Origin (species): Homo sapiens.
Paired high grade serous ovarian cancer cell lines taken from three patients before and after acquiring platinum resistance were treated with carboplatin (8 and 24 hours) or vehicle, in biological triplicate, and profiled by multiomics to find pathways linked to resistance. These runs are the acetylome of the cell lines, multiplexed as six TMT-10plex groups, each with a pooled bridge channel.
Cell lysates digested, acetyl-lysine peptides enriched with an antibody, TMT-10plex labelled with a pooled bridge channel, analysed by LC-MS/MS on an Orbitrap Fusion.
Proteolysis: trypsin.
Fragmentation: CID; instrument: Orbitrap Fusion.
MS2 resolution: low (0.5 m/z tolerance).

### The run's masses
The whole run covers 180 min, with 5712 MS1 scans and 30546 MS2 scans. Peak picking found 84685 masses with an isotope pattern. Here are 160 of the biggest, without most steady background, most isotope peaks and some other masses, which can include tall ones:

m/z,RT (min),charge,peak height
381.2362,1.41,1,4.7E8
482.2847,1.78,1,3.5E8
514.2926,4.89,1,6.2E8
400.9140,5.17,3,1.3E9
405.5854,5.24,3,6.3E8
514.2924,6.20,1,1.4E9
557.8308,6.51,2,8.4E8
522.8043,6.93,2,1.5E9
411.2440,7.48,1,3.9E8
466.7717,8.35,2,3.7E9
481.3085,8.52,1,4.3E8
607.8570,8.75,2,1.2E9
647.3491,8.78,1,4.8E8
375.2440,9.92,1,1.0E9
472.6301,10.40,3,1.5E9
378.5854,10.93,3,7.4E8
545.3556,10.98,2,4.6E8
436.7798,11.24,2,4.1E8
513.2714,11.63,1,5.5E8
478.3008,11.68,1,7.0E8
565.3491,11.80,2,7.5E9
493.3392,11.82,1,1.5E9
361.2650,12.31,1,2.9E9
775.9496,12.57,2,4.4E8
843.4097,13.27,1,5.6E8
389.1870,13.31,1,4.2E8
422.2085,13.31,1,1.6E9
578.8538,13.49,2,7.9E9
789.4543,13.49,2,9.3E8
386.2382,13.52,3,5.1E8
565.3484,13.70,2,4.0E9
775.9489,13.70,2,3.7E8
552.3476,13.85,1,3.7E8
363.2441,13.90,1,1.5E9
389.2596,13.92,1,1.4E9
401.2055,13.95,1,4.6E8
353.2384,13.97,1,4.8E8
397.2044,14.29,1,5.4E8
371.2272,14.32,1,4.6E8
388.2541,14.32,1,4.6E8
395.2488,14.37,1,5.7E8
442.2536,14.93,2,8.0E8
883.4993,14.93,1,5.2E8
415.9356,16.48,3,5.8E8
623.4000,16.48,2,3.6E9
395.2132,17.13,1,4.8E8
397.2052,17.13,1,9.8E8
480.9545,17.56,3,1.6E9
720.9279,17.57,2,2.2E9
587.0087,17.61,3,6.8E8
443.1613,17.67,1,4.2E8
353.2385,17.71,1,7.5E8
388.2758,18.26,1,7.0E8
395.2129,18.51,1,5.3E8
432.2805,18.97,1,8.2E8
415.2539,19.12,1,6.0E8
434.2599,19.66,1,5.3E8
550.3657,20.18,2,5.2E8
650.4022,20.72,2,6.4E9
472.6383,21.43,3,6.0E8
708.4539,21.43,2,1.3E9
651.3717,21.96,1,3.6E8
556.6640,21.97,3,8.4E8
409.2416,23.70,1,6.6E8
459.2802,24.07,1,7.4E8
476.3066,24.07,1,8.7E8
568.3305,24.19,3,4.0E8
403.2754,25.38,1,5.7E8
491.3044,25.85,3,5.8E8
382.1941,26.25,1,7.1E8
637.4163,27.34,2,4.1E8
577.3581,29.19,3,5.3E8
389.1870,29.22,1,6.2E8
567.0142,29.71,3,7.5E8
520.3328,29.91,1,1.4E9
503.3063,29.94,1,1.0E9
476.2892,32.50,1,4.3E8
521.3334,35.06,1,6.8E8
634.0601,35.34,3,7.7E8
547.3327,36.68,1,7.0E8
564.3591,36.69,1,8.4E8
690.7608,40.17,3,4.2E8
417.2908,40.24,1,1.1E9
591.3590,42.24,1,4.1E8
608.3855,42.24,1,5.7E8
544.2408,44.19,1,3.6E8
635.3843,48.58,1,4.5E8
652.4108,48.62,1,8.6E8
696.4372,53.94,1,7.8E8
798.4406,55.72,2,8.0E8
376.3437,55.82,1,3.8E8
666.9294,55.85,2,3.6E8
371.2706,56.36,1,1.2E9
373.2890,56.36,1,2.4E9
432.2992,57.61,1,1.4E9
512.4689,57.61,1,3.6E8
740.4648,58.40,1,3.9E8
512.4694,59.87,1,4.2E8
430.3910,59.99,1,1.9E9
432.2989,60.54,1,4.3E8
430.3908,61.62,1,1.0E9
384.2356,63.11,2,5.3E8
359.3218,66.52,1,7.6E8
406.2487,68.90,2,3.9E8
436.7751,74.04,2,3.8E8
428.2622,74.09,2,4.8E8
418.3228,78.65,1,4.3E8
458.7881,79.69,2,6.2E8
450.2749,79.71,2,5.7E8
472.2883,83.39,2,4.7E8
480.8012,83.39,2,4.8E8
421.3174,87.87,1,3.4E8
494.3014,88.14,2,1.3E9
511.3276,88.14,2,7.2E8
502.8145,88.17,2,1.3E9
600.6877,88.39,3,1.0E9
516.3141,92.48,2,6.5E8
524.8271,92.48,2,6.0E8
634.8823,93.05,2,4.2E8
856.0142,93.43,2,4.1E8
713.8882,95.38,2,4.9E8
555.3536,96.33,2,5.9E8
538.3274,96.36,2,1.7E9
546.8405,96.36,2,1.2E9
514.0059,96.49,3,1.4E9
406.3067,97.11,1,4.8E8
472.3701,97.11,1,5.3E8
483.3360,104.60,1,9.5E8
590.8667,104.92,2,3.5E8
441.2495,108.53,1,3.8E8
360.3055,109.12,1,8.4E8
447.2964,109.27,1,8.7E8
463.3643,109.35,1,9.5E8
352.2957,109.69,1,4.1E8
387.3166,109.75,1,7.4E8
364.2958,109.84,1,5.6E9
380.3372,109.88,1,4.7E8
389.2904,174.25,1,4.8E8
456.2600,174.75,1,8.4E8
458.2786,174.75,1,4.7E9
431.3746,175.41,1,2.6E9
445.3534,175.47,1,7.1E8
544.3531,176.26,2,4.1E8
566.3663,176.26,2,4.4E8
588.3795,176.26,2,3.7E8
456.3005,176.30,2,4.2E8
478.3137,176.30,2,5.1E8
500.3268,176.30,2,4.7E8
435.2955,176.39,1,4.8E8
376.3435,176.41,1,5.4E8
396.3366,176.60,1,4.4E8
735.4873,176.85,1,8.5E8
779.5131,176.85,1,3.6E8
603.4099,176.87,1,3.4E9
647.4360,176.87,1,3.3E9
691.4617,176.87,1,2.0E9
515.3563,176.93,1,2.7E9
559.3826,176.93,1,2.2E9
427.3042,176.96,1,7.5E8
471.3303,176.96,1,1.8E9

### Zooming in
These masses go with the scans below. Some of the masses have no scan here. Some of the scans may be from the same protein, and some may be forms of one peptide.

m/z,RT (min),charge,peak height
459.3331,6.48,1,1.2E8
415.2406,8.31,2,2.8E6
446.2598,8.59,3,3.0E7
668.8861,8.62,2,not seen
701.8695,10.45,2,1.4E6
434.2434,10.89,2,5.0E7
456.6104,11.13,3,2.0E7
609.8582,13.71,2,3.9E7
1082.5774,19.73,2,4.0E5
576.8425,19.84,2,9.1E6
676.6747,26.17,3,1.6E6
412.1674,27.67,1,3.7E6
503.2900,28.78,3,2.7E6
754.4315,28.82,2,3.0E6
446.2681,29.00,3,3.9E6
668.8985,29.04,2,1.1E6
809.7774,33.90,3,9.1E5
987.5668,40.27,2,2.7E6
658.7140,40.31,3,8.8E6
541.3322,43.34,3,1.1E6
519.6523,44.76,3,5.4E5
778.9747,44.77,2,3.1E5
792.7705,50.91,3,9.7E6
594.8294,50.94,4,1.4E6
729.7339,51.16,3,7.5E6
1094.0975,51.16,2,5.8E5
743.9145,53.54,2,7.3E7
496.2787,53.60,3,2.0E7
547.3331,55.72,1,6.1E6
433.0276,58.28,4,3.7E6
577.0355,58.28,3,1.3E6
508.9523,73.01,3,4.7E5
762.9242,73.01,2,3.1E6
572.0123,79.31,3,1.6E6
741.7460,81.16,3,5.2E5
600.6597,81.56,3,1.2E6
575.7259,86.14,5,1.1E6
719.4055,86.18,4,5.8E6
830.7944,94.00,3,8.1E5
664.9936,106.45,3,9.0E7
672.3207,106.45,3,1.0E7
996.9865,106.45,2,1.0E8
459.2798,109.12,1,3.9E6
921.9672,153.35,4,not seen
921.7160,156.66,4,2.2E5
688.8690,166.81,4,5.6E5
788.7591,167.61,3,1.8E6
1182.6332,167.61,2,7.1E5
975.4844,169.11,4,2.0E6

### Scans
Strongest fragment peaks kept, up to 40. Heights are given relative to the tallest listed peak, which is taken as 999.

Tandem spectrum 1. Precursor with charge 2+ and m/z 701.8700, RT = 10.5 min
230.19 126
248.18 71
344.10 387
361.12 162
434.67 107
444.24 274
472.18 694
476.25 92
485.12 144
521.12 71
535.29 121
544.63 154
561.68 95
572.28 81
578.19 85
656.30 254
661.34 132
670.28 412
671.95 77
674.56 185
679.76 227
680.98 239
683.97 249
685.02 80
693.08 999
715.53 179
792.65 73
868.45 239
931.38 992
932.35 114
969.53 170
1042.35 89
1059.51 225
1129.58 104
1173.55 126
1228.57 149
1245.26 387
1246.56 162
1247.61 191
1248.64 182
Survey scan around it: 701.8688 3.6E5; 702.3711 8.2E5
Best hit: (+229.16)-NQPEK(+42.01)TC(+57.02)VR
P(correct): 99%
Other possibilities: none in contention
From: YTH domain-containing protein 1 (YTHDC1, Q96MU7)
Ion assignments: y4+ (535.29), y7+ (931.38), y8+ (1059.51), b1+ (344.10), b2+ (472.18), b5+ (868.45), b5++ (434.67), b6+ (969.53), b7+ (1129.58), b8+ (1228.57), y8-H2O++ (521.12), a2+ (444.24), precursor-H2O++ (693.08), y7+ isotope (932.35)

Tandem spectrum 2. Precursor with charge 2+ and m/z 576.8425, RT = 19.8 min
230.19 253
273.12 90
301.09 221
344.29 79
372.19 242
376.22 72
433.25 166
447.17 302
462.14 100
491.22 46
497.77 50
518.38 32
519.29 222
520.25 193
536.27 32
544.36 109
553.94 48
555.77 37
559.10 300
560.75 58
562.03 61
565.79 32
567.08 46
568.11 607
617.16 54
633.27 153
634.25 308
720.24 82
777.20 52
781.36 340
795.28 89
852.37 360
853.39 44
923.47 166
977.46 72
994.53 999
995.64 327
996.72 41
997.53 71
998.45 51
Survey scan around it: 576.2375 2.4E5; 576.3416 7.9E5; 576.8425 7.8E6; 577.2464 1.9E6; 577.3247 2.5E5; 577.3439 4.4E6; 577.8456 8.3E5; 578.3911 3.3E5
Best hit: (+229.16)-AAFNSGK(+229.16)
P(correct): 99%
Other possibilities: none in contention
From: Glyceraldehyde-3-phosphate dehydrogenase (GAPDH, P04406)
Ion assignments: y1+ (376.22), y2+ (433.25), y3+ (520.25), y4+ (634.25), y5+ (781.36), y6+ (852.37), b1+ (301.09), b2+ (372.19), b3+ (519.29), b4+ (633.27), b5+ (720.24), b6+ (777.20), a1+ (273.12), a2+ (344.29), a3+ (491.22), precursor-H2O++ (568.11), y6+ isotope (853.39)

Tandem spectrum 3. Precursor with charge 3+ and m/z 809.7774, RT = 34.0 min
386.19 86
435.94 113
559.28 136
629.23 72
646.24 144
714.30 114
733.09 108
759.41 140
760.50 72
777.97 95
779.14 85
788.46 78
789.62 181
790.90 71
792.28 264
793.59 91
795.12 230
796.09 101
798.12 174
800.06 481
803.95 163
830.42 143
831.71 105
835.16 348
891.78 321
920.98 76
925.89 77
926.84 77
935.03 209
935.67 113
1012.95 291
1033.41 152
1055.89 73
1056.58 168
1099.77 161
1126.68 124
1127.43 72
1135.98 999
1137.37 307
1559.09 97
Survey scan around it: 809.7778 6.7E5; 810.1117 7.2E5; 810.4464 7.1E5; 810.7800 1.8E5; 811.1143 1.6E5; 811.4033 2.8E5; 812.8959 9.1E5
Best hit: (+229.16)-SSPVNRPSSATNK(+42.01)ALSPVTSR
P(correct): 99%
Other possibilities: none in contention
From: E1A-binding protein p400 (EP400, Q96L91)
Ion assignments: y5+ (559.28), y6+ (646.24), y7+ (759.41), y8+ (830.42), y19++ (1012.95), y20++ (1055.89), b6++ (435.94), b14++ (835.16), b15++ (891.78), b16++ (935.03), b18++ (1033.41), y6-NH3+ (629.23), b2-H2O+ (386.19), b16-H2O++ (925.89), b5+ or b12++ (714.30), precursor-H2O+++ (803.95), y7+ isotope (760.50)

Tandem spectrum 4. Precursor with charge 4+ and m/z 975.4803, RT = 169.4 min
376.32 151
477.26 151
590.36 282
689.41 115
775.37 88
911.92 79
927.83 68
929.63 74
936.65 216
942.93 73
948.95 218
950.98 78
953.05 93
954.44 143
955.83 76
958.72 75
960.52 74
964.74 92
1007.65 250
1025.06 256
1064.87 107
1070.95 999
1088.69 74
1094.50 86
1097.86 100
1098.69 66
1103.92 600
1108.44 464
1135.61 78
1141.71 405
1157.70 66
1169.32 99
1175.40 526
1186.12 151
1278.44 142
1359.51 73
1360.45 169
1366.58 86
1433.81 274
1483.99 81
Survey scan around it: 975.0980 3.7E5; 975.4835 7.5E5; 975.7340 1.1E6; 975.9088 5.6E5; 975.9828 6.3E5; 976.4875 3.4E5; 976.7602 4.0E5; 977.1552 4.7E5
Best hit: (+229.16)-FSDAGQ(+0.98)PM(+15.99)SFVLEFHFEPNEYFTNEVLTK(+229.16)
P(correct): 55%
Other possibilities: (+229.16)-FSDAGQPM(+15.99)SFVLEFHFEPN(+0.98)EYFTNEVLTK(+229.16), probability 10%; anything else, probability 35%
From: Nucleosome assembly protein 1-like 1 (NAP1L1, P55209), if the peptide is right
Ion assignments, assuming the first: y1+ (376.32), y2+ (477.26), y3+ (590.36), y4+ (689.41), y20++ (1366.58), y24+++ (1064.87), b17++ (1108.44), b20++ (1278.44), b21++ (1360.45), b22++ (1433.81), y22++ or b23++ (1483.99)

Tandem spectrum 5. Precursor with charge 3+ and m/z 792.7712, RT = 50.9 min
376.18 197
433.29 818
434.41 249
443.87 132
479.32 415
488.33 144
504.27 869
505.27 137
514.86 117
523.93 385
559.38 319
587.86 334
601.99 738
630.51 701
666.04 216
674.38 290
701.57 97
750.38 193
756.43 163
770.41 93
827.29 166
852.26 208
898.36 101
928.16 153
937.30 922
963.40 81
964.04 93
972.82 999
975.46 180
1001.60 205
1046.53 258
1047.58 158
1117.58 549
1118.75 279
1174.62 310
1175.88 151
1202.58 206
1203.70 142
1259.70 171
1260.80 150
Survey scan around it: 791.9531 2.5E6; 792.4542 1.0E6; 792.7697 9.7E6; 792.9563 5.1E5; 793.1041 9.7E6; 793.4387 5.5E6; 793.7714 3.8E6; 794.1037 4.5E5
Best hit: (+229.16)-VASGSTATAAAGPSC(+57.02)ALK(+42.01)AGK(+229.16)
P(correct): 90%
Other possibilities: none in contention
From: DNA-binding protein inhibitor ID-1 (ID1, P41134)
Ion assignments: y1+ (376.18), y2+ (433.29), y3+ (504.27), y4+ (674.38), y9+ (1202.58), y9++ (601.99), y10+ (1259.70), y10++ (630.51), y11++ (666.04), y12++ (701.57), b9+ (975.46), b9++ (488.33), b10+ (1046.53), b10++ (523.93), b11+ (1117.58), b11++ (559.38), b12+ (1174.62), b12++ (587.86), b17++ (852.26), b18++ (937.30), b19++ (972.82), y5-NH3+ (770.41), b10-H2O++ (514.86), b18-H2O++ (928.16), y2+ isotope (434.41), y3+ isotope (505.27), b10+ isotope (1047.58), b11+ isotope (1118.75), y9+ isotope (1203.70), y10+ isotope (1260.80)

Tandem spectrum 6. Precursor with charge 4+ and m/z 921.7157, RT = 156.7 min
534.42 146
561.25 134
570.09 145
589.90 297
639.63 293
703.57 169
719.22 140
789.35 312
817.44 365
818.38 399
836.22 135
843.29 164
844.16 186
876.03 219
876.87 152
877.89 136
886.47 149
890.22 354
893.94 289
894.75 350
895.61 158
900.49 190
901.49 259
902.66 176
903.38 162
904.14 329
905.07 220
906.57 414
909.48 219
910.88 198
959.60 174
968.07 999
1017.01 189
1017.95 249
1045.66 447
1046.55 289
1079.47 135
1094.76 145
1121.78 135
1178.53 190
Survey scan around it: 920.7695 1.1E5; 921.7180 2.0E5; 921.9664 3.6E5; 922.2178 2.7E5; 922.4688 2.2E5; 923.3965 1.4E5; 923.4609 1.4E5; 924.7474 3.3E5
Best hit: (+229.16)-WGDAGAEYVVESTGVFTTM(+15.99)EK(+42.01)AGAHLQGGAK(+229.16)
P(correct): 90%
Other possibilities: none in contention
From: Glyceraldehyde-3-phosphate dehydrogenase (GAPDH, P04406)
Ion assignments: y4+ (561.25), y9++ (534.42), y15++ (893.94), y17++ (1017.01), y18++ (1045.66), y22+++ (836.22), b8+ (1079.47), b9+ (1178.53), b15++ (876.03), y10++ or b3-H2O+ (570.09)

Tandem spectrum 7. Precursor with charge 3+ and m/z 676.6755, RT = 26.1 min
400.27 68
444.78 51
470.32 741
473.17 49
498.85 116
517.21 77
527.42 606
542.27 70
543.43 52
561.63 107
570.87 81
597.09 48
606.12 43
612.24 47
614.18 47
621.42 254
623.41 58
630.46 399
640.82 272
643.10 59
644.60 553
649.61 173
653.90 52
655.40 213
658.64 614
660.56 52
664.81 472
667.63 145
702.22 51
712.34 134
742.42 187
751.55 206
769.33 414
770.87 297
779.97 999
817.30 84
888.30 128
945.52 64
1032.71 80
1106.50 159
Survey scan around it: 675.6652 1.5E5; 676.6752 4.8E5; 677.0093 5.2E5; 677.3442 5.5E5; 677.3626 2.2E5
Best hit: (+229.16)-TWGQDAGSGK(+42.01)GGQGPPTR
P(correct): 99%
Other possibilities: none in contention
From: E3 ubiquitin-protein ligase Jade-2 (JADE2, Q9NQC1)
Ion assignments: y5+ (527.42), y6+ (655.40), y7+ (712.34), y8+ (769.33), y10++ (498.85), y11++ (542.27), y12++ (570.87), b2+ (517.21), b4+ (702.22), b5+ (817.30), b6+ (888.30), b7+ (945.52), b8+ (1032.71), b10++ (630.46), b11++ (658.64), b13++ (751.55), b14++ (779.97), b10-H2O++ (621.42), b13-H2O++ (742.42), b14-H2O++ (770.87), y4+ or y9++ (470.32)

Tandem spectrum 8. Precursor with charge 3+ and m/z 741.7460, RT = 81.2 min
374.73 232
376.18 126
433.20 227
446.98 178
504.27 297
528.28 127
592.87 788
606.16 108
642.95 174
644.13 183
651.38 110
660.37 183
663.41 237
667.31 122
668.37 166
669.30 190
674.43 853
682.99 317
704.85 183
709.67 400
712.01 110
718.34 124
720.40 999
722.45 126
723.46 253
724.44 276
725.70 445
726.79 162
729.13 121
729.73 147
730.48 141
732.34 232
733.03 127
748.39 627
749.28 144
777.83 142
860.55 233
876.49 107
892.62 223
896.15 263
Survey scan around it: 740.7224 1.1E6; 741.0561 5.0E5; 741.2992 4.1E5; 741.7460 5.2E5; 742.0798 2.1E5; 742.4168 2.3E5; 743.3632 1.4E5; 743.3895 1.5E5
Best hit: (+229.16)-EHLLK(+42.01)YEYQPFAGK(+229.16)
P(correct): 99%
Other possibilities: none in contention
From: WD repeat-containing protein 1 (WDR1, O75083)
Ion assignments: y1+ (376.18), y2+ (433.20), y3+ (504.27), y4+ (651.38), y5+ (748.39), y6+ (876.49), b4+ (722.45), b5+ (892.62), b5++ (446.98), b6++ (528.28), b7++ (592.87), b8++ (674.43), b11++ (860.55), b12++ (896.15), y5+ isotope (749.28)

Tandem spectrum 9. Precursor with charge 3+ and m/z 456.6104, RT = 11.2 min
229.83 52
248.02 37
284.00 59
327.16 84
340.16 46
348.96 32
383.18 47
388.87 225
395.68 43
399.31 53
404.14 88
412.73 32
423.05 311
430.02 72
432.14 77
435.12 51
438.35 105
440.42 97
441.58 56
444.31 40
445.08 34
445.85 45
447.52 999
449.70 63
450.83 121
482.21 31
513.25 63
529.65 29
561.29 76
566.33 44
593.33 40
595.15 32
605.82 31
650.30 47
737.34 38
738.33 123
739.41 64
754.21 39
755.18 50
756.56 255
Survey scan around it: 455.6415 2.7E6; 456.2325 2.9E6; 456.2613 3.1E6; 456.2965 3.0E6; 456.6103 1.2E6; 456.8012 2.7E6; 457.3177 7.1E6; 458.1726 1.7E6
Best hit: (+229.16)-AGAHLQGGAK(+229.16)
P(correct): 90%
Other possibilities: none in contention
From: Glyceraldehyde-3-phosphate dehydrogenase (GAPDH, P04406)
Ion assignments: y2+ (447.52), y4+ (561.29), b4+ (566.33), b6++ (404.14), precursor-H2O+++ (450.83)

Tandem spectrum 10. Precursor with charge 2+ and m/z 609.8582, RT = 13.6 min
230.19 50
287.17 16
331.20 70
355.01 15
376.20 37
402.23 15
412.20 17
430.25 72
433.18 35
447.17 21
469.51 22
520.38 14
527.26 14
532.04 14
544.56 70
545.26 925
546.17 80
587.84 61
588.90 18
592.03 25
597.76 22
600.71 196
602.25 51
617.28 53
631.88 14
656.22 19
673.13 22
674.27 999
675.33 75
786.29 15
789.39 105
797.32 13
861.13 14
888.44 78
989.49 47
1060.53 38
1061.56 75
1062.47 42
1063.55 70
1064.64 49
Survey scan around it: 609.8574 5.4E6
Best hit: (+229.16)-TVDGPSGK(+229.16)
P(correct): 99%
Other possibilities: none in contention
From: Glyceraldehyde-3-phosphate dehydrogenase (GAPDH, P04406)
Ion assignments: y1+ (376.20), y2+ (433.18), y4+ (617.28), y5+ (674.27), y6+ (789.39), y7+ (888.44), b1+ (331.20), b2+ (430.25), b3+ (545.26), b4+ (602.25), b2-H2O+ (412.20), b3-H2O+ (527.26), a2+ (402.23), precursor-H2O++ (600.71), b3+ isotope (546.17), y5+ isotope (675.33)

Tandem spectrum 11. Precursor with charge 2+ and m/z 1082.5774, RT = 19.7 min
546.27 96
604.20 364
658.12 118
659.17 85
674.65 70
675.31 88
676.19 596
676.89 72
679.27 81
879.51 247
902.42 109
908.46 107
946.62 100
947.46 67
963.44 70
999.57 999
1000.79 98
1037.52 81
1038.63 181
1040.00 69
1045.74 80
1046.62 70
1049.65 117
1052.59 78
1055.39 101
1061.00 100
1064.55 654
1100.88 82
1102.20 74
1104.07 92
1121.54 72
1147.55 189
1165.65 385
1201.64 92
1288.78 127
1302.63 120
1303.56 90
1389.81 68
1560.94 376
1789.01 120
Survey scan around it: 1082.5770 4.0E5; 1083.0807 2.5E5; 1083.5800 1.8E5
Best hit: (+229.16)-SATDGNTSTTPPTSAK(+42.01)K(+229.16)
P(correct): 99%
Other possibilities: none in contention
From: Cullin-4B (CUL4B, Q13620)
Ion assignments: y2+ (546.27), y6+ (902.42), y7+ (999.57), y8+ (1100.88), y9+ (1201.64), y10+ (1288.78), y11+ (1389.81), y13+ (1560.94), b4+ (604.20), b8+ (963.44), b9+ (1064.55), b10+ (1165.65), b16+ (1789.01), b8-NH3+ (946.62), b10-H2O+ (1147.55), b8-NH3+ isotope (947.46)

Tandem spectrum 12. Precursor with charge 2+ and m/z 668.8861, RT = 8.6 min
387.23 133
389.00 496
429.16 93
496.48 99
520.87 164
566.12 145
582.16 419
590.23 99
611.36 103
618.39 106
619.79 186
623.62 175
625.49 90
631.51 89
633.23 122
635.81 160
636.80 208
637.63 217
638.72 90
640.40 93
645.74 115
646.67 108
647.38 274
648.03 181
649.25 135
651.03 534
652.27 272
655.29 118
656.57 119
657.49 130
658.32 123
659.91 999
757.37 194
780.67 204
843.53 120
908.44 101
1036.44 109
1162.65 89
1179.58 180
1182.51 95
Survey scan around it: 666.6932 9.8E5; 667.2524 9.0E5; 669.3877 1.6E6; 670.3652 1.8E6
Best hit: (+229.16)-AGAHLQGGAK(+42.01)R
P(correct): 99%
Other possibilities: none in contention
From: Glyceraldehyde-3-phosphate dehydrogenase (GAPDH, P04406)
Ion assignments: y8+ (908.44), y10+ (1036.44), b3+ (429.16), b4+ (566.12), b10+ (1162.65), b10++ (582.16), precursor-H2O++ (659.91)

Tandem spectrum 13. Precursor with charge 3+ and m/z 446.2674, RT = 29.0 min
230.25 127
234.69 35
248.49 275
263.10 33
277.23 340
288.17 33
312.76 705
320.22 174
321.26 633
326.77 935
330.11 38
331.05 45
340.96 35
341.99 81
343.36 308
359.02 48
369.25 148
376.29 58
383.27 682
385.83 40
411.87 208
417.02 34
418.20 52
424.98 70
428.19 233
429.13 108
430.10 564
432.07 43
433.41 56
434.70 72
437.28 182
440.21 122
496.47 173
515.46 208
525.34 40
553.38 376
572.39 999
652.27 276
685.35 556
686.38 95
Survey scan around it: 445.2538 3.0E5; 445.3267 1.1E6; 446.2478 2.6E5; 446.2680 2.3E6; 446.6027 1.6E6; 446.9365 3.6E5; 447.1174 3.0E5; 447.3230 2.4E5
Best hit: (+229.16)-EHGVLGGK(+42.01)LR
P(correct): 99%
Other possibilities: none in contention
From: Putative hydrolase DDAH2 (DDAH2, O95865)
Ion assignments: y2+ (288.17), y4+ (515.46), y5+ (572.39), y6+ (685.35), y6++ (343.36), b2+ (496.47), b3+ (553.38), b3++ (277.23), b4+ (652.27), b4++ (326.77), b5++ (383.27), b6++ (411.87), b7++ or y3-H2O+ (440.21), y6+ isotope (686.38)

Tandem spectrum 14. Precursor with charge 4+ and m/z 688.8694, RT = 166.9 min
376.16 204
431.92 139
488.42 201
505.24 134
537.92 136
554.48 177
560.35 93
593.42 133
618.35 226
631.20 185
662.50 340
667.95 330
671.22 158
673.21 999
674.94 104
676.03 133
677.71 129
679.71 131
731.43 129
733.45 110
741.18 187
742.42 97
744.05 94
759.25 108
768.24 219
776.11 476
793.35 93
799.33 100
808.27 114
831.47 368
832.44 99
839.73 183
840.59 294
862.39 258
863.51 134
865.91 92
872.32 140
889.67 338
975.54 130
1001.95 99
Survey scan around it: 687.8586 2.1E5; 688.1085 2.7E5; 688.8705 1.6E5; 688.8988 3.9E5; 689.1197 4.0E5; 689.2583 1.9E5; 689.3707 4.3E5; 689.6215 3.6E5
Best hit: (+229.16)-FATLAELVQYYM(+15.99)EHHGQLK(+229.16)
P(correct): 90%
Other possibilities: none in contention
From: Tyrosine-protein phosphatase non-receptor type 11 (PTPN11, Q06124)
Ion assignments: y1+ (376.16), y10++ (776.11), y11++ (839.73), y12++ (889.67), y13+++ (631.20), b4+ (662.50), b5+ (733.45), b6+ (862.39), b7+ (975.54), b6+ isotope (863.51)

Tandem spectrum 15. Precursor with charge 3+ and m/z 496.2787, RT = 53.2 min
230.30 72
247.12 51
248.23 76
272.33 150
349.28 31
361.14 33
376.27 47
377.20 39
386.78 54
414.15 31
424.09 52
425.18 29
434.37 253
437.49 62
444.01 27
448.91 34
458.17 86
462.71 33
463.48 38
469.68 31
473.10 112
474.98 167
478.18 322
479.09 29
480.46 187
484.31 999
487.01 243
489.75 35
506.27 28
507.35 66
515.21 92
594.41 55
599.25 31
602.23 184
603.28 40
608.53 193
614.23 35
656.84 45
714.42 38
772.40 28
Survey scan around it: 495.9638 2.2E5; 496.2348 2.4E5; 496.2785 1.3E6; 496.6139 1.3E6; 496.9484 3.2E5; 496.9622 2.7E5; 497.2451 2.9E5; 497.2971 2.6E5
Best hit: (+229.16)-LPSSTK(+42.01)SGWPR
P(correct): 99%
Other possibilities: none in contention
From: E3 ubiquitin-protein ligase Jade-2 (JADE2, Q9NQC1)
Ion assignments: y2+ (272.33), y3+ (458.17), y5+ (602.23), y6+ (772.40), y6++ (386.78), y8++ (480.46), b4+ (614.23), b7++ (487.01), b9++ (608.53), b10++ (656.84), b6-H2O++ (434.37), b7-H2O++ or b7-NH3++ (478.18), y4+ or b8++ (515.21), y5+ isotope (603.28)

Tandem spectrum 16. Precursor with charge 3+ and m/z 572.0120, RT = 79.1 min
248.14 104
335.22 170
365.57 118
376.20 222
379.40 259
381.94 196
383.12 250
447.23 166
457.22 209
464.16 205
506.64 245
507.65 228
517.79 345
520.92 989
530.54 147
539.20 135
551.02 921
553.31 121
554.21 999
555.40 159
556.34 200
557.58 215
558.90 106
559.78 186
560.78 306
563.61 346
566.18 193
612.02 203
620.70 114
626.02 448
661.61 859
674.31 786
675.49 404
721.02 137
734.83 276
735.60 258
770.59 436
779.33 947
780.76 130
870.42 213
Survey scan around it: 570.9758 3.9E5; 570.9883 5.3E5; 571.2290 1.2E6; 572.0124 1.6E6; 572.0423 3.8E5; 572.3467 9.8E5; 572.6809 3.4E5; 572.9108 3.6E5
Best hit: (+229.16)-LREELK(+42.01)PIAFAR
P(correct): 99%
Other possibilities: none in contention
From: Lipoamide acyltransferase component of branched-chain alpha-keto acid dehydrogenase complex, mitochondrial (DBT, P11182)
Ion assignments: y4+ (464.16), y6+ (674.31), b4++ (379.40), b5+ (870.42), b6++ (520.92), b8++ (626.02), b9++ (661.61), b10++ (734.83), b11++ (770.59), y3-NH3+ (376.20), y4-NH3+ (447.23), precursor-H2O+++ (566.18), y6+ isotope (675.49)

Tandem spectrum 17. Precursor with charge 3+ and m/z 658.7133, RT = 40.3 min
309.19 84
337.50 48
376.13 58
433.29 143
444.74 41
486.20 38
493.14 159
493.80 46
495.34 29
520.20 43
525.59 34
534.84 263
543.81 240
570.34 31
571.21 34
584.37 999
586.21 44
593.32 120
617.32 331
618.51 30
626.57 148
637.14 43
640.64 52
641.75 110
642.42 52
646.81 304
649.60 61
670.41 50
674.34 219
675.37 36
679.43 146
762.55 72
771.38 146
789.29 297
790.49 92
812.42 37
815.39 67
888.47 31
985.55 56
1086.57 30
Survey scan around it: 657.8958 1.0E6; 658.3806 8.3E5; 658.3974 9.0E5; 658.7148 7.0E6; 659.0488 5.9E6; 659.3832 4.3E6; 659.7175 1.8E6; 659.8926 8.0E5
Compared with scan 10, this peptide measures about 755.42 Da heavier. Recurring here: that scan's y1+, y2+, y4+, y5+, y6+ and y7+. Moved by the same mass: scan 10's b1+ to 1086.57 (b8+ here).
Best hit: (+229.16)-AITATQK(+42.01)TVDGPSGK(+229.16)
P(correct): 99%
Other possibilities: none in contention
From: Glyceraldehyde-3-phosphate dehydrogenase (GAPDH, P04406)
Ion assignments: y1+ (376.13), y2+ (433.29), y3+ (520.20), y4+ (617.32), y4++ (309.19), y5+ (674.34), y6+ (789.29), y7+ (888.47), y7++ (444.74), y8++ (495.34), b4+ (586.21), b6+ (815.39), b7+ (985.55), b7++ (493.14), b8+ (1086.57), b8++ (543.81), b9++ (593.32), b11++ (679.43), y8-H2O++ (486.20), b8-H2O++ (534.84), b9-H2O++ (584.37), b10-H2O++ (641.75), b13++ or y6-H2O+ (771.38), y4+ isotope (618.51), y5+ isotope (675.37), y6+ isotope (790.49)

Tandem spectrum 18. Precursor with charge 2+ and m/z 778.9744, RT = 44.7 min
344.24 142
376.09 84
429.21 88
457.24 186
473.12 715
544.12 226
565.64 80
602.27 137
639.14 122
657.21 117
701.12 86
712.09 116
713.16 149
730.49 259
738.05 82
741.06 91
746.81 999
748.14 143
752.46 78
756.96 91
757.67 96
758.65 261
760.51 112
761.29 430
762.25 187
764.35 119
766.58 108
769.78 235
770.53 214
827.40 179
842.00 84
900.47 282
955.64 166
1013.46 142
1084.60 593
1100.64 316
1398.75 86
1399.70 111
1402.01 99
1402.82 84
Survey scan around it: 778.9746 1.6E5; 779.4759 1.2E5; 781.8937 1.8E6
Best hit: (+229.16)-NISIK(+42.01)QEPK(+229.16)
P(correct): 99%
Other possibilities: none in contention
From: Integrator complex subunit 12 (INTS12, Q96CB8)
Ion assignments: y1+ (376.09), y2+ (473.12), y3+ (602.27), y4+ (730.49), y5+ (900.47), y6+ (1013.46), y7+ (1100.64), b1+ (344.24), b2+ (457.24), b3+ (544.12), b4+ (657.21), b5+ (827.40), b6+ (955.64), b7+ (1084.60), a2+ (429.21), precursor-H2O++ (769.78)

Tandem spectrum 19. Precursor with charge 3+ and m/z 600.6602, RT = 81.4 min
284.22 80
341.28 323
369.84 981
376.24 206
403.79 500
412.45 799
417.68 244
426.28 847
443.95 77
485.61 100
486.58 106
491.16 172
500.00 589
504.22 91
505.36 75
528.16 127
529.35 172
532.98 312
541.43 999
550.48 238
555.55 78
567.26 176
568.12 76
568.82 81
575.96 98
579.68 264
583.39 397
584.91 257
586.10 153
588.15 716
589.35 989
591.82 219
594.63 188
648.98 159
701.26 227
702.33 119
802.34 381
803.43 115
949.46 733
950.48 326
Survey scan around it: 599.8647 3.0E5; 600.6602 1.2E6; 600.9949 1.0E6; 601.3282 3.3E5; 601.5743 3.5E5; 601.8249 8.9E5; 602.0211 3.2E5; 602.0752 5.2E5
Best hit: (+229.16)-LSHNGIFTLYSYR
P(correct): 99%
Other possibilities: none in contention
From: Presequence protease, mitochondrial (PITRM1, Q5JRX3)
Ion assignments: y4+ (588.15), y5+ (701.26), y6+ (802.34), y7+ (949.46), y12+++ (486.58), b3+ (567.26), b3++ (284.22), b4++ (341.28), b5++ (369.84), b6++ (426.28), b7++ (500.00), b8++ (550.48), b8-H2O++ (541.43), b6-NH3++ or b6-H2O++ (417.68), b7-NH3++ or b7-H2O++ (491.16), precursor-H2O+++ (594.63), b3+ isotope (568.12), y5+ isotope (702.33), y6+ isotope (803.43), y7+ isotope (950.48)

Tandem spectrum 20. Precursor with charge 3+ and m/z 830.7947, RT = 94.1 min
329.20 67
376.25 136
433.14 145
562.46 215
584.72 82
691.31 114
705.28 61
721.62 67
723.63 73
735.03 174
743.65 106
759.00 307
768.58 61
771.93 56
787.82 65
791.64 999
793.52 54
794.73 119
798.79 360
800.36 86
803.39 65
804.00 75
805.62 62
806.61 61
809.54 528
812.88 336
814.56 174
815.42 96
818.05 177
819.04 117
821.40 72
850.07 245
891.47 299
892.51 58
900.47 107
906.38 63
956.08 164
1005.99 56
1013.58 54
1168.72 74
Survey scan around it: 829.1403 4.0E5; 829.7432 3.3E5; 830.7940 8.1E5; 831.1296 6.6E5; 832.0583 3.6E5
Best hit: (+229.16)-VPPNGLVVYC(+57.02)GTIVTEEGK(+229.16)
P(correct): 99%
Other possibilities: none in contention
From: Eukaryotic peptide chain release factor subunit 1 (ETF1, P62495)
Ion assignments: y1+ (376.25), y2+ (433.14), y3+ (562.46), y4+ (691.31), y6+ (891.47), y11++ (743.65), b1+ (329.20), b9+ (1168.72), b9++ (584.72), b13++ (800.36), b14++ (850.07), b15++ (900.47), b13-H2O++ (791.64), b16-H2O++ (956.08), b12-H2O++ or y11-NH3++ (735.03), y6+ isotope (892.51)

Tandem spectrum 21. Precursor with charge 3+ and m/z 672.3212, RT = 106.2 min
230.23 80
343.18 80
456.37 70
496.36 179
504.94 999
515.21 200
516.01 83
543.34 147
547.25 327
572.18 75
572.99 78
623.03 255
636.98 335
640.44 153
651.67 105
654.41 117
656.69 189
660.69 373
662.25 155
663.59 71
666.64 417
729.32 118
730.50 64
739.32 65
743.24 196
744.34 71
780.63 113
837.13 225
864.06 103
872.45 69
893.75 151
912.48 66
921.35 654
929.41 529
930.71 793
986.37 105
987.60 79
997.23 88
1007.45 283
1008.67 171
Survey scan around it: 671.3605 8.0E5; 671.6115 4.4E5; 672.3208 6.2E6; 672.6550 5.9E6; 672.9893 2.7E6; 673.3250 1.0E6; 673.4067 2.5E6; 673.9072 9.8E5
Best hit: (+229.16)-LISWYDNEFGYSNR with a sodium ion in place of a proton (+21.982 Da); the site is not settled
P(correct): 40%
Other possibilities: anything else, probability 60%
From: Glyceraldehyde-3-phosphate dehydrogenase (GAPDH, P04406), if the peptide is right
Ion assignments: y6+ (743.24), y8++ (504.94), y12++ (780.63), y13++ (837.13), b1+ (343.18), b2+ (456.37), b3+ (543.34), b4+ (729.32), b6+ (1007.45), b8++ (636.98), b10++ (739.32), b12++ (864.06), b13++ (921.35), a3+ (515.21), precursor-H2O+++ (666.64), b4+ isotope (730.50), y6+ isotope (744.34)

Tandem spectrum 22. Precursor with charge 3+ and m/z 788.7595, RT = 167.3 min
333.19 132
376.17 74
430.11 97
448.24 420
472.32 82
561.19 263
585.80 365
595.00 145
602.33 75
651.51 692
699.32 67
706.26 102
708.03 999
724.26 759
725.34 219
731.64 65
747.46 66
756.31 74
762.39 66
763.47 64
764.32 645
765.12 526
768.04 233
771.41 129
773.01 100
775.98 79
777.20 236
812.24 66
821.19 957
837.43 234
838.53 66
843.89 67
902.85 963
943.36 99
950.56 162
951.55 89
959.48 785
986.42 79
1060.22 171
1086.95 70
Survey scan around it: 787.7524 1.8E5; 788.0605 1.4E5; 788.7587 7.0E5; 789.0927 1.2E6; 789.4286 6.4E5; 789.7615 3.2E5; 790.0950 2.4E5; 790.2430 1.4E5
Best hit: (+229.16)-DQANDGLSSALLILYLDSAR
P(correct): 90%
Other possibilities: none in contention
From: Extended synaptotagmin-2 (ESYT2, A0FGR8)
Ion assignments: y3+ (333.19), y4+ (448.24), y5+ (561.19), y6+ (724.26), y7+ (837.43), y8+ (950.56), y14++ (768.04), b7+ (943.36), b7++ (472.32), b10++ (595.00), b11++ (651.51), b12++ (708.03), b13++ (764.32), b14++ (821.19), b15++ (902.85), b16++ (959.48), b18++ (1060.22), y4-H2O+ (430.11), y6-H2O+ (706.26), b5-NH3+ (756.31), b10-H2O++ (585.80), y6+ isotope (725.34), y7+ isotope (838.53), y8+ isotope (951.55)

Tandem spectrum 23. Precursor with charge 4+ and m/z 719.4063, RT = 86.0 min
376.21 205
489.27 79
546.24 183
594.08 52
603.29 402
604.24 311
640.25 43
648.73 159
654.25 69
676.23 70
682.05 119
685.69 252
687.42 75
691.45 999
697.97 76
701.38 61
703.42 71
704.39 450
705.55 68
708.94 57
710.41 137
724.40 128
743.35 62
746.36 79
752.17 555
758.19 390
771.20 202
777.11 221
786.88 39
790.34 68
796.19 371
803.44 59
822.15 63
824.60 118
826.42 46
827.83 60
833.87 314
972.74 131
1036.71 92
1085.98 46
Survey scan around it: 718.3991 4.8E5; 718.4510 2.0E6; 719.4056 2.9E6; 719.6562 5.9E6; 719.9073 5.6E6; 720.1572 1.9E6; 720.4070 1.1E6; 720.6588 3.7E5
Best hit: (+229.16)-IVVVWVGTNNHGHTAEQVTGGIK(+229.16)
P(correct): 99%
Other possibilities: none in contention
From: Platelet-activating factor acetylhydrolase IB subunit alpha1 (PAFAH1B3, Q15102)
Ion assignments: y1+ (376.21), y2+ (489.27), y3+ (546.24), y4+ (603.29), y5+ (704.39), y6+ (803.44), b4+ (640.25), b5+ (826.42), b13++ (822.15), b16++ (972.74), b16+++ (648.73), b17++ (1036.71), b17+++ (691.45), b18++ (1085.98), b18+++ (724.40), b19+++ (758.19), b20+++ (777.11), b21+++ (796.19), b22+++ (833.87), y5-NH3+ (687.42), y5+ isotope (705.55)

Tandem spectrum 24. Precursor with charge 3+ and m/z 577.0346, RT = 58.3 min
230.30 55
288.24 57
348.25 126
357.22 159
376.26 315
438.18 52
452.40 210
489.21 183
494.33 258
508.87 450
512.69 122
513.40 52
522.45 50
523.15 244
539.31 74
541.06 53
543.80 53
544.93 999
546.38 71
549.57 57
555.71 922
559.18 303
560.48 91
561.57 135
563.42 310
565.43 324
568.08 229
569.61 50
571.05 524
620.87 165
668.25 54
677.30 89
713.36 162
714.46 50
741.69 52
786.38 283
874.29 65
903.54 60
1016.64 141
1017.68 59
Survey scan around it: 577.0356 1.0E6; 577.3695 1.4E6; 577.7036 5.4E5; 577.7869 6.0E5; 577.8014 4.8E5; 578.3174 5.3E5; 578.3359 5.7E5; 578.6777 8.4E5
Best hit: (+229.16)-RQYLLLHSLK(+229.16)
P(correct): 99%
Other possibilities: none in contention
From: Cullin-associated NEDD8-dissociated protein 1 (CAND1, Q86VP6)
Ion assignments: y1+ (376.26), y2+ (489.21), y4+ (713.36), y4++ (357.22), b5+ (903.54), b5++ (452.40), b6+ (1016.64), b6++ (508.87), b8++ (620.87), b9-H2O++ (668.25), b3+ or b9++ (677.30), precursor-H2O+++ (571.05), y4+ isotope (714.46), b6+ isotope (1017.68)

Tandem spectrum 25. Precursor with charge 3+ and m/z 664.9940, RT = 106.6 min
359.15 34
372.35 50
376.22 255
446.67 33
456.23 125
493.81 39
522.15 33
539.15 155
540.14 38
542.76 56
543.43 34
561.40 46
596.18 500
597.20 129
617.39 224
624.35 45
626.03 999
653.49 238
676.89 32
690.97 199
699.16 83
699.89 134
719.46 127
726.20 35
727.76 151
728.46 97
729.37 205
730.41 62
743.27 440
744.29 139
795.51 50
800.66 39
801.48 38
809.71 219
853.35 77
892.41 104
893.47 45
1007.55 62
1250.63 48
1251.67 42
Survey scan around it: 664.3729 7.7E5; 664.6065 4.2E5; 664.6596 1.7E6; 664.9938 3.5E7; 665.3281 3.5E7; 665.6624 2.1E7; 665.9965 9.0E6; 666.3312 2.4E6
Best hit: (+229.16)-LISWYDNEFGYSNR
P(correct): 99%
Other possibilities: none in contention
From: Glyceraldehyde-3-phosphate dehydrogenase (GAPDH, P04406)
Ion assignments: y3+ (376.22), y4+ (539.15), y5+ (596.18), y6+ (743.27), y6++ (372.35), y8++ (493.81), b2+ (456.23), b3+ (543.43), b4+ (729.37), b5+ (892.41), b5++ (446.67), b6+ (1007.55), b7++ (561.40), b8+ (1250.63), b8++ (626.03), b9++ (699.16), b10++ (727.76), b11++ (809.71), b12++ (853.35), y3-NH3+ (359.15), y4-NH3+ (522.15), y4+ isotope (540.14), y5+ isotope (597.20), b4+ isotope (730.41), y6+ isotope (744.29), b5+ isotope (893.47), b8+ isotope (1251.67)

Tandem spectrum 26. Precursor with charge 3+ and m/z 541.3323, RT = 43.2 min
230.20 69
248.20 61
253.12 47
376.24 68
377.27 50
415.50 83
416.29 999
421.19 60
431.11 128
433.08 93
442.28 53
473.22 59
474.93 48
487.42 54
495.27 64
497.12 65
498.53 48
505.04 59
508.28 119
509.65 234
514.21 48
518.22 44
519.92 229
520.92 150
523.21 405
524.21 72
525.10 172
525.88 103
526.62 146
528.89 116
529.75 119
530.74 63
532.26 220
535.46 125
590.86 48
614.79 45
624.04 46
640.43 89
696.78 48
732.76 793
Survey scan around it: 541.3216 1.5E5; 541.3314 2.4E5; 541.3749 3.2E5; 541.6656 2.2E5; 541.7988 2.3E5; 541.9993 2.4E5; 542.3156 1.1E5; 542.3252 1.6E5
Against scan 2, this peptide measures about 469.30 Da heavier. Recurring here: scan 2's y1+, y2+ and y3+.
Best hit: (+229.16)-LVTRAAFNSGK(+229.16)
P(correct): 65%
Other possibilities: anything else, probability 35%
From: Glyceraldehyde-3-phosphate dehydrogenase (GAPDH, P04406), if the peptide is right
Ion assignments: y1+ (376.24), y2+ (433.08), y3+ (519.92), y9++ (590.86), y10++ (640.43), b2+ (442.28), b3-H2O+ (525.10), precursor-H2O+++ (535.46)

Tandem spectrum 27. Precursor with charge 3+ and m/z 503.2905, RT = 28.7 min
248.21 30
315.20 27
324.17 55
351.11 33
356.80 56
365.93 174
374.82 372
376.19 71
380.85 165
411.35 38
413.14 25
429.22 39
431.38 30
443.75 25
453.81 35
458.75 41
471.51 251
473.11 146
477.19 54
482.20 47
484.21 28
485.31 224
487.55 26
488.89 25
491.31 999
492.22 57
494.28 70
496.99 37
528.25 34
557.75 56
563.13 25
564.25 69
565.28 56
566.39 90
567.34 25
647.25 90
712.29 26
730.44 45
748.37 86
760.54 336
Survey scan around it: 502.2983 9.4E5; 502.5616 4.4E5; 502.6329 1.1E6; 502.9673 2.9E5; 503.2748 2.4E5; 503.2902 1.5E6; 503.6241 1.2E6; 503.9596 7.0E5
Best hit: (+229.16)-C(+57.02)SK(+42.01)LPSSTK(+229.16)
P(correct): 99%
Other possibilities: none in contention
From: E3 ubiquitin-protein ligase Jade-2 (JADE2, Q9NQC1)
Ion assignments: y1+ (376.19), y3+ (564.25), y5+ (748.37), y5++ (374.82), y6++ (431.38), b3+ (647.25), b4+ (760.54), b4++ (380.85), b5++ (429.22), b6++ (473.11), y5-H2O++ (365.93)

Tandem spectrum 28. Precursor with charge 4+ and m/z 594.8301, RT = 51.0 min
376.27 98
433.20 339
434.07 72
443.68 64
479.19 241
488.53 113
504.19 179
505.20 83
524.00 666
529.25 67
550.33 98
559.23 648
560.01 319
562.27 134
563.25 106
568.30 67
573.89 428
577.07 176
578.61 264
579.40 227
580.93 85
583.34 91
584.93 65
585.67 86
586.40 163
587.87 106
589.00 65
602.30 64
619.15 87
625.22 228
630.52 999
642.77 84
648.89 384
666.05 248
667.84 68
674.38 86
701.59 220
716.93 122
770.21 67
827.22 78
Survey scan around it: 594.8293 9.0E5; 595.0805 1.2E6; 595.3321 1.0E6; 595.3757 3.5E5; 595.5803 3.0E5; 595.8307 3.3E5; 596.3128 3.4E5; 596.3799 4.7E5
The same neutral mass as scan 5, at another charge and at about the same time. Recurring here: that scan's b12++, y1+, y2+, y3+, y4+, y10++, y11++ and y12++.
Best hit: (+229.16)-VASGSTATAAAGPSC(+57.02)ALK(+42.01)AGK(+229.16)
P(correct): 90%
Other possibilities: none in contention
From: DNA-binding protein inhibitor ID-1 (ID1, P41134)
Ion assignments: y1+ (376.27), y2+ (433.20), y3+ (504.19), y4+ (674.38), y10++ (630.52), y11++ (666.05), y12++ (701.59), b10++ (524.00), b11++ (559.23), b12++ (587.87), b11-H2O++ (550.33), y2+ isotope (434.07)

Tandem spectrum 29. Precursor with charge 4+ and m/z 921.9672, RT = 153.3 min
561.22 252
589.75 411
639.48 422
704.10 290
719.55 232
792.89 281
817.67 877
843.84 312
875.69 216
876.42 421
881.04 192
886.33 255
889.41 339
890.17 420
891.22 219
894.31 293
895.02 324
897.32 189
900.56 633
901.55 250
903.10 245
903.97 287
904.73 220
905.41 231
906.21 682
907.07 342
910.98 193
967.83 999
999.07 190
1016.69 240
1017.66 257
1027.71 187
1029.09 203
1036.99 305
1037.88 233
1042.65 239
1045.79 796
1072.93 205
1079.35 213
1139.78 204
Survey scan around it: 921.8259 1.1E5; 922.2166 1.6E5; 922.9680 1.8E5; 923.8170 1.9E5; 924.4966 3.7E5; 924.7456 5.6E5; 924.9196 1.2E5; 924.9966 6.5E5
Best hit: (+229.16)-WGDAGAEYVVESTGVFTTM(+15.99)EK(+42.01)AGAHLQGGAK(+229.16) as its M+1 isotope
P(correct): 90%
Other possibilities: none in contention
From: Glyceraldehyde-3-phosphate dehydrogenase (GAPDH, P04406)
Ion assignments: y4+ (561.22), y12++ (719.55), y15++ (894.31), y16++ (967.83), y18++ (1045.79), y20++ (1139.78), b8+ (1079.35), b15++ (876.42)

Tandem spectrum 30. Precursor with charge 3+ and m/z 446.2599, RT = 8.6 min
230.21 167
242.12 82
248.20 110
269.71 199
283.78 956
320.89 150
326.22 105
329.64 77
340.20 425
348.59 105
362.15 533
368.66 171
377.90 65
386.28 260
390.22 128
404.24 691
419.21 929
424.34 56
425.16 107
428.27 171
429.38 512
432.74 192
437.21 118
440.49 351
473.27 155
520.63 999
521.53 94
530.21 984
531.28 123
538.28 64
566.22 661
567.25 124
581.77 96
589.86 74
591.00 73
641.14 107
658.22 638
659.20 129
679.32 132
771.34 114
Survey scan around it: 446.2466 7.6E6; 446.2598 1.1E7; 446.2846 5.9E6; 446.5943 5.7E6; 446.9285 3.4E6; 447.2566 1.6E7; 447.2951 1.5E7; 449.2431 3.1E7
Relative to scan 9, this peptide measures about 31.05 Da lighter. Recurring here: that scan's b4+ and b6++. Shifted by that mass: that scan's y4+ to 530.21 (y5+ here).
Best hit: (+229.16)-AGAHLQGGAK(+42.01)R
P(correct): 99%
Other possibilities: none in contention
From: Glyceraldehyde-3-phosphate dehydrogenase (GAPDH, P04406)
Ion assignments: y4+ (473.27), y5+ (530.21), y6+ (658.22), y6++ (329.64), y7+ (771.34), y7++ (386.28), b4+ (566.22), b4++ (283.78), b5+ (679.32), b5++ (340.20), b6++ (404.24), b7++ (432.74), b10++ (581.77), a4+ (538.28), precursor-H2O+++ (440.49), y5+ isotope (531.28), b4+ isotope (567.25), y6+ isotope (659.20)

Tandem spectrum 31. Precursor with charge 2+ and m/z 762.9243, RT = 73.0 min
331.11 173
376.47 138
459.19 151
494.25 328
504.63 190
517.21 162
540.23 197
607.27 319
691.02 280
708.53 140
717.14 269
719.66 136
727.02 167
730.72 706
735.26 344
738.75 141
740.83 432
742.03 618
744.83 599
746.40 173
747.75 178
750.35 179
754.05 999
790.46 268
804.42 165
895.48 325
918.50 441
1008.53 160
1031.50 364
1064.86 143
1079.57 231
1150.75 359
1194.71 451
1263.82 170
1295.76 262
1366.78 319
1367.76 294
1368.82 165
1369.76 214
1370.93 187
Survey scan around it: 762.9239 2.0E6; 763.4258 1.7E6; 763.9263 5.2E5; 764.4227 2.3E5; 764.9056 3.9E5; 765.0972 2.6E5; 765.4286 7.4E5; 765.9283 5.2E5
Best hit: (+229.16)-TYIQC(+57.02)IAAISR
P(correct): 99%
Other possibilities: none in contention
From: Cullin-associated NEDD8-dissociated protein 1 (CAND1, Q86VP6)
Ion assignments: y5+ (517.21), y7+ (790.46), y8+ (918.50), y9+ (1031.50), y10+ (1194.71), b1+ (331.11), b2+ (494.25), b3+ (607.27), b4+ (735.26), b5+ (895.48), b6+ (1008.53), b7+ (1079.57), b8+ (1150.75), b9+ (1263.82), precursor-H2O++ (754.05)

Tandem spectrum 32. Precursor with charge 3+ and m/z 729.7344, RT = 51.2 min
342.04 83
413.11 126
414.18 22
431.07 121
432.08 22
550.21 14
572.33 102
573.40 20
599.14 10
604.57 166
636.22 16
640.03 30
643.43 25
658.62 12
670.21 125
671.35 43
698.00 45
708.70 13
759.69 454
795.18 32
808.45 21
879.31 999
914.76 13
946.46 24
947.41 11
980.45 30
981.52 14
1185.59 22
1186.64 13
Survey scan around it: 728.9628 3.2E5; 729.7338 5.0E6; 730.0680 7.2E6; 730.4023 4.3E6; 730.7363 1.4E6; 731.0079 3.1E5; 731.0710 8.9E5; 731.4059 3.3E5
Best hit: (+42.01)-SETAPAAPAAAPPAEK(+42.01)APVK(+229.16)
P(correct): 90%
Other possibilities: none in contention
From: Histone H1.2 (H1-2, P16403)
Ion assignments: y3+ (572.33), y4+ (643.43), y10++ (640.03), y13++ (759.69), y14++ (795.18), y16++ (879.31), b4+ (431.07), b7+ (670.21), b11+ (980.45), b17++ (808.45), b3-H2O+ (342.04), b4-H2O+ (413.11), y9++ or y17-NH3+++ (604.57), b4-H2O+ isotope (414.18), b4+ isotope (432.08), y3+ isotope (573.40), b7+ isotope (671.35), b11+ isotope (981.52)

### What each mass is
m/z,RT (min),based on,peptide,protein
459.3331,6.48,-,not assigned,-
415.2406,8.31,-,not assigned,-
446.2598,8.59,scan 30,(+229.16)-AGAHLQGGAK(+42.01)R,GAPDH
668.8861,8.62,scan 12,(+229.16)-AGAHLQGGAK(+42.01)R,GAPDH
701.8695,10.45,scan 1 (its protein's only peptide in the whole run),(+229.16)-NQPEK(+42.01)TC(+57.02)VR,YTHDC1 (rests on one peptide)
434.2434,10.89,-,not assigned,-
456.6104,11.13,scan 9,(+229.16)-AGAHLQGGAK(+229.16),GAPDH
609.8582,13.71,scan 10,(+229.16)-TVDGPSGK(+229.16),GAPDH
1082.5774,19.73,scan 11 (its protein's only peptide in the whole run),(+229.16)-SATDGNTSTTPPTSAK(+42.01)K(+229.16),CUL4B (rests on one peptide)
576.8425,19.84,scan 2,(+229.16)-AAFNSGK(+229.16),GAPDH
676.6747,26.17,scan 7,(+229.16)-TWGQDAGSGK(+42.01)GGQGPPTR,JADE2
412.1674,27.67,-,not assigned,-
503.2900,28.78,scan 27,(+229.16)-C(+57.02)SK(+42.01)LPSSTK(+229.16),JADE2
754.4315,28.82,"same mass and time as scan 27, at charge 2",(+229.16)-C(+57.02)SK(+42.01)LPSSTK(+229.16),JADE2
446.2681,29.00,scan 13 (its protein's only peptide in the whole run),(+229.16)-EHGVLGGK(+42.01)LR,DDAH2 (rests on one peptide)
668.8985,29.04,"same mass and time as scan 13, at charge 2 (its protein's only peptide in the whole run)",(+229.16)-EHGVLGGK(+42.01)LR,DDAH2 (rests on one peptide)
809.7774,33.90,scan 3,(+229.16)-SSPVNRPSSATNK(+42.01)ALSPVTSR,EP400
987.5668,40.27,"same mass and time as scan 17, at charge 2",(+229.16)-AITATQK(+42.01)TVDGPSGK(+229.16),GAPDH
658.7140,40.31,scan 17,(+229.16)-AITATQK(+42.01)TVDGPSGK(+229.16),GAPDH
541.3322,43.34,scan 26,(+229.16)-LVTRAAFNSGK(+229.16) (uncertain),"GAPDH, if the peptide is right"
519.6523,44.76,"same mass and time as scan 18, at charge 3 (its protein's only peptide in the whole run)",(+229.16)-NISIK(+42.01)QEPK(+229.16),INTS12 (rests on one peptide)
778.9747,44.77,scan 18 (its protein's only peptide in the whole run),(+229.16)-NISIK(+42.01)QEPK(+229.16),INTS12 (rests on one peptide)
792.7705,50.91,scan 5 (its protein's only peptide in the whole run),(+229.16)-VASGSTATAAAGPSC(+57.02)ALK(+42.01)AGK(+229.16),ID1 (rests on one peptide)
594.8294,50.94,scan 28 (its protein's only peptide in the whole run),(+229.16)-VASGSTATAAAGPSC(+57.02)ALK(+42.01)AGK(+229.16),ID1 (rests on one peptide)
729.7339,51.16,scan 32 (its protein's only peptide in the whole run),(+42.01)-SETAPAAPAAAPPAEK(+42.01)APVK(+229.16),H1-2 (rests on one peptide)
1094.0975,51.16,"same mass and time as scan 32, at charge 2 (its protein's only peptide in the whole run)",(+42.01)-SETAPAAPAAAPPAEK(+42.01)APVK(+229.16),H1-2 (rests on one peptide)
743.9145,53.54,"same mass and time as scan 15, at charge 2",(+229.16)-LPSSTK(+42.01)SGWPR,JADE2
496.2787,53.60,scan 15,(+229.16)-LPSSTK(+42.01)SGWPR,JADE2
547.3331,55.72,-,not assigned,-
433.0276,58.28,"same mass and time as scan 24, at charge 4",(+229.16)-RQYLLLHSLK(+229.16),CAND1
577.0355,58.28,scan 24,(+229.16)-RQYLLLHSLK(+229.16),CAND1
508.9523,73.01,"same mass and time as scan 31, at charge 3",(+229.16)-TYIQC(+57.02)IAAISR,CAND1
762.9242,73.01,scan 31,(+229.16)-TYIQC(+57.02)IAAISR,CAND1
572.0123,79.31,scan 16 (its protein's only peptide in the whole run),(+229.16)-LREELK(+42.01)PIAFAR,DBT (rests on one peptide)
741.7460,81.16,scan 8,(+229.16)-EHLLK(+42.01)YEYQPFAGK(+229.16),WDR1
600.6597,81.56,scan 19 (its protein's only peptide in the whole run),(+229.16)-LSHNGIFTLYSYR,PITRM1 (rests on one peptide)
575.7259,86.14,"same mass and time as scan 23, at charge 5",(+229.16)-IVVVWVGTNNHGHTAEQVTGGIK(+229.16),PAFAH1B3
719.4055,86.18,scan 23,(+229.16)-IVVVWVGTNNHGHTAEQVTGGIK(+229.16),PAFAH1B3
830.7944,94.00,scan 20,(+229.16)-VPPNGLVVYC(+57.02)GTIVTEEGK(+229.16),ETF1
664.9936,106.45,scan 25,(+229.16)-LISWYDNEFGYSNR,GAPDH
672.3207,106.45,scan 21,(+229.16)-LISWYDNEFGYSNR + a sodium ion in place of a proton (+21.982 Da) (site open) (only a guess),"GAPDH, if the peptide is right"
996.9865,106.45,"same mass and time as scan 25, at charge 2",(+229.16)-LISWYDNEFGYSNR,GAPDH
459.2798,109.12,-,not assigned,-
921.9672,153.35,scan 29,(+229.16)-WGDAGAEYVVESTGVFTTM(+15.99)EK(+42.01)AGAHLQGGAK(+229.16) as its M+1 isotope,GAPDH
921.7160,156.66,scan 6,(+229.16)-WGDAGAEYVVESTGVFTTM(+15.99)EK(+42.01)AGAHLQGGAK(+229.16),GAPDH
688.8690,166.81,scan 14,(+229.16)-FATLAELVQYYM(+15.99)EHHGQLK(+229.16),PTPN11
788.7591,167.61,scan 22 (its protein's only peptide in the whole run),(+229.16)-DQANDGLSSALLILYLDSAR,ESYT2 (rests on one peptide)
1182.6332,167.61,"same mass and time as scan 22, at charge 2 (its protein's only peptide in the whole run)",(+229.16)-DQANDGLSSALLILYLDSAR,ESYT2 (rests on one peptide)
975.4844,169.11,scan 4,(+229.16)-FSDAGQ(+0.98)PM(+15.99)SFVLEFHFEPNEYFTNEVLTK(+229.16) (uncertain),"NAP1L1, if the peptide is right"

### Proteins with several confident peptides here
- Scans 2, 6, 9, 10, 12, 17, 25, 29 and 30: 7 peptides of Glyceraldehyde-3-phosphate dehydrogenase (GAPDH, P04406). These scans cover residues 21-27, 87-118, 180-194 and 310-323 of its 335 residues. Scans 21 and 26 may belong here too.
- Scans 7, 15 and 27: 3 peptides of E3 ubiquitin-protein ligase Jade-2 (JADE2, Q9NQC1). These scans cover residues 30-43 and 628-645 of its 790 residues.
- Scans 24 and 31: 2 peptides of Cullin-associated NEDD8-dissociated protein 1 (CAND1, Q86VP6). These scans cover residues 233-243 and 905-914 of its 1230 residues.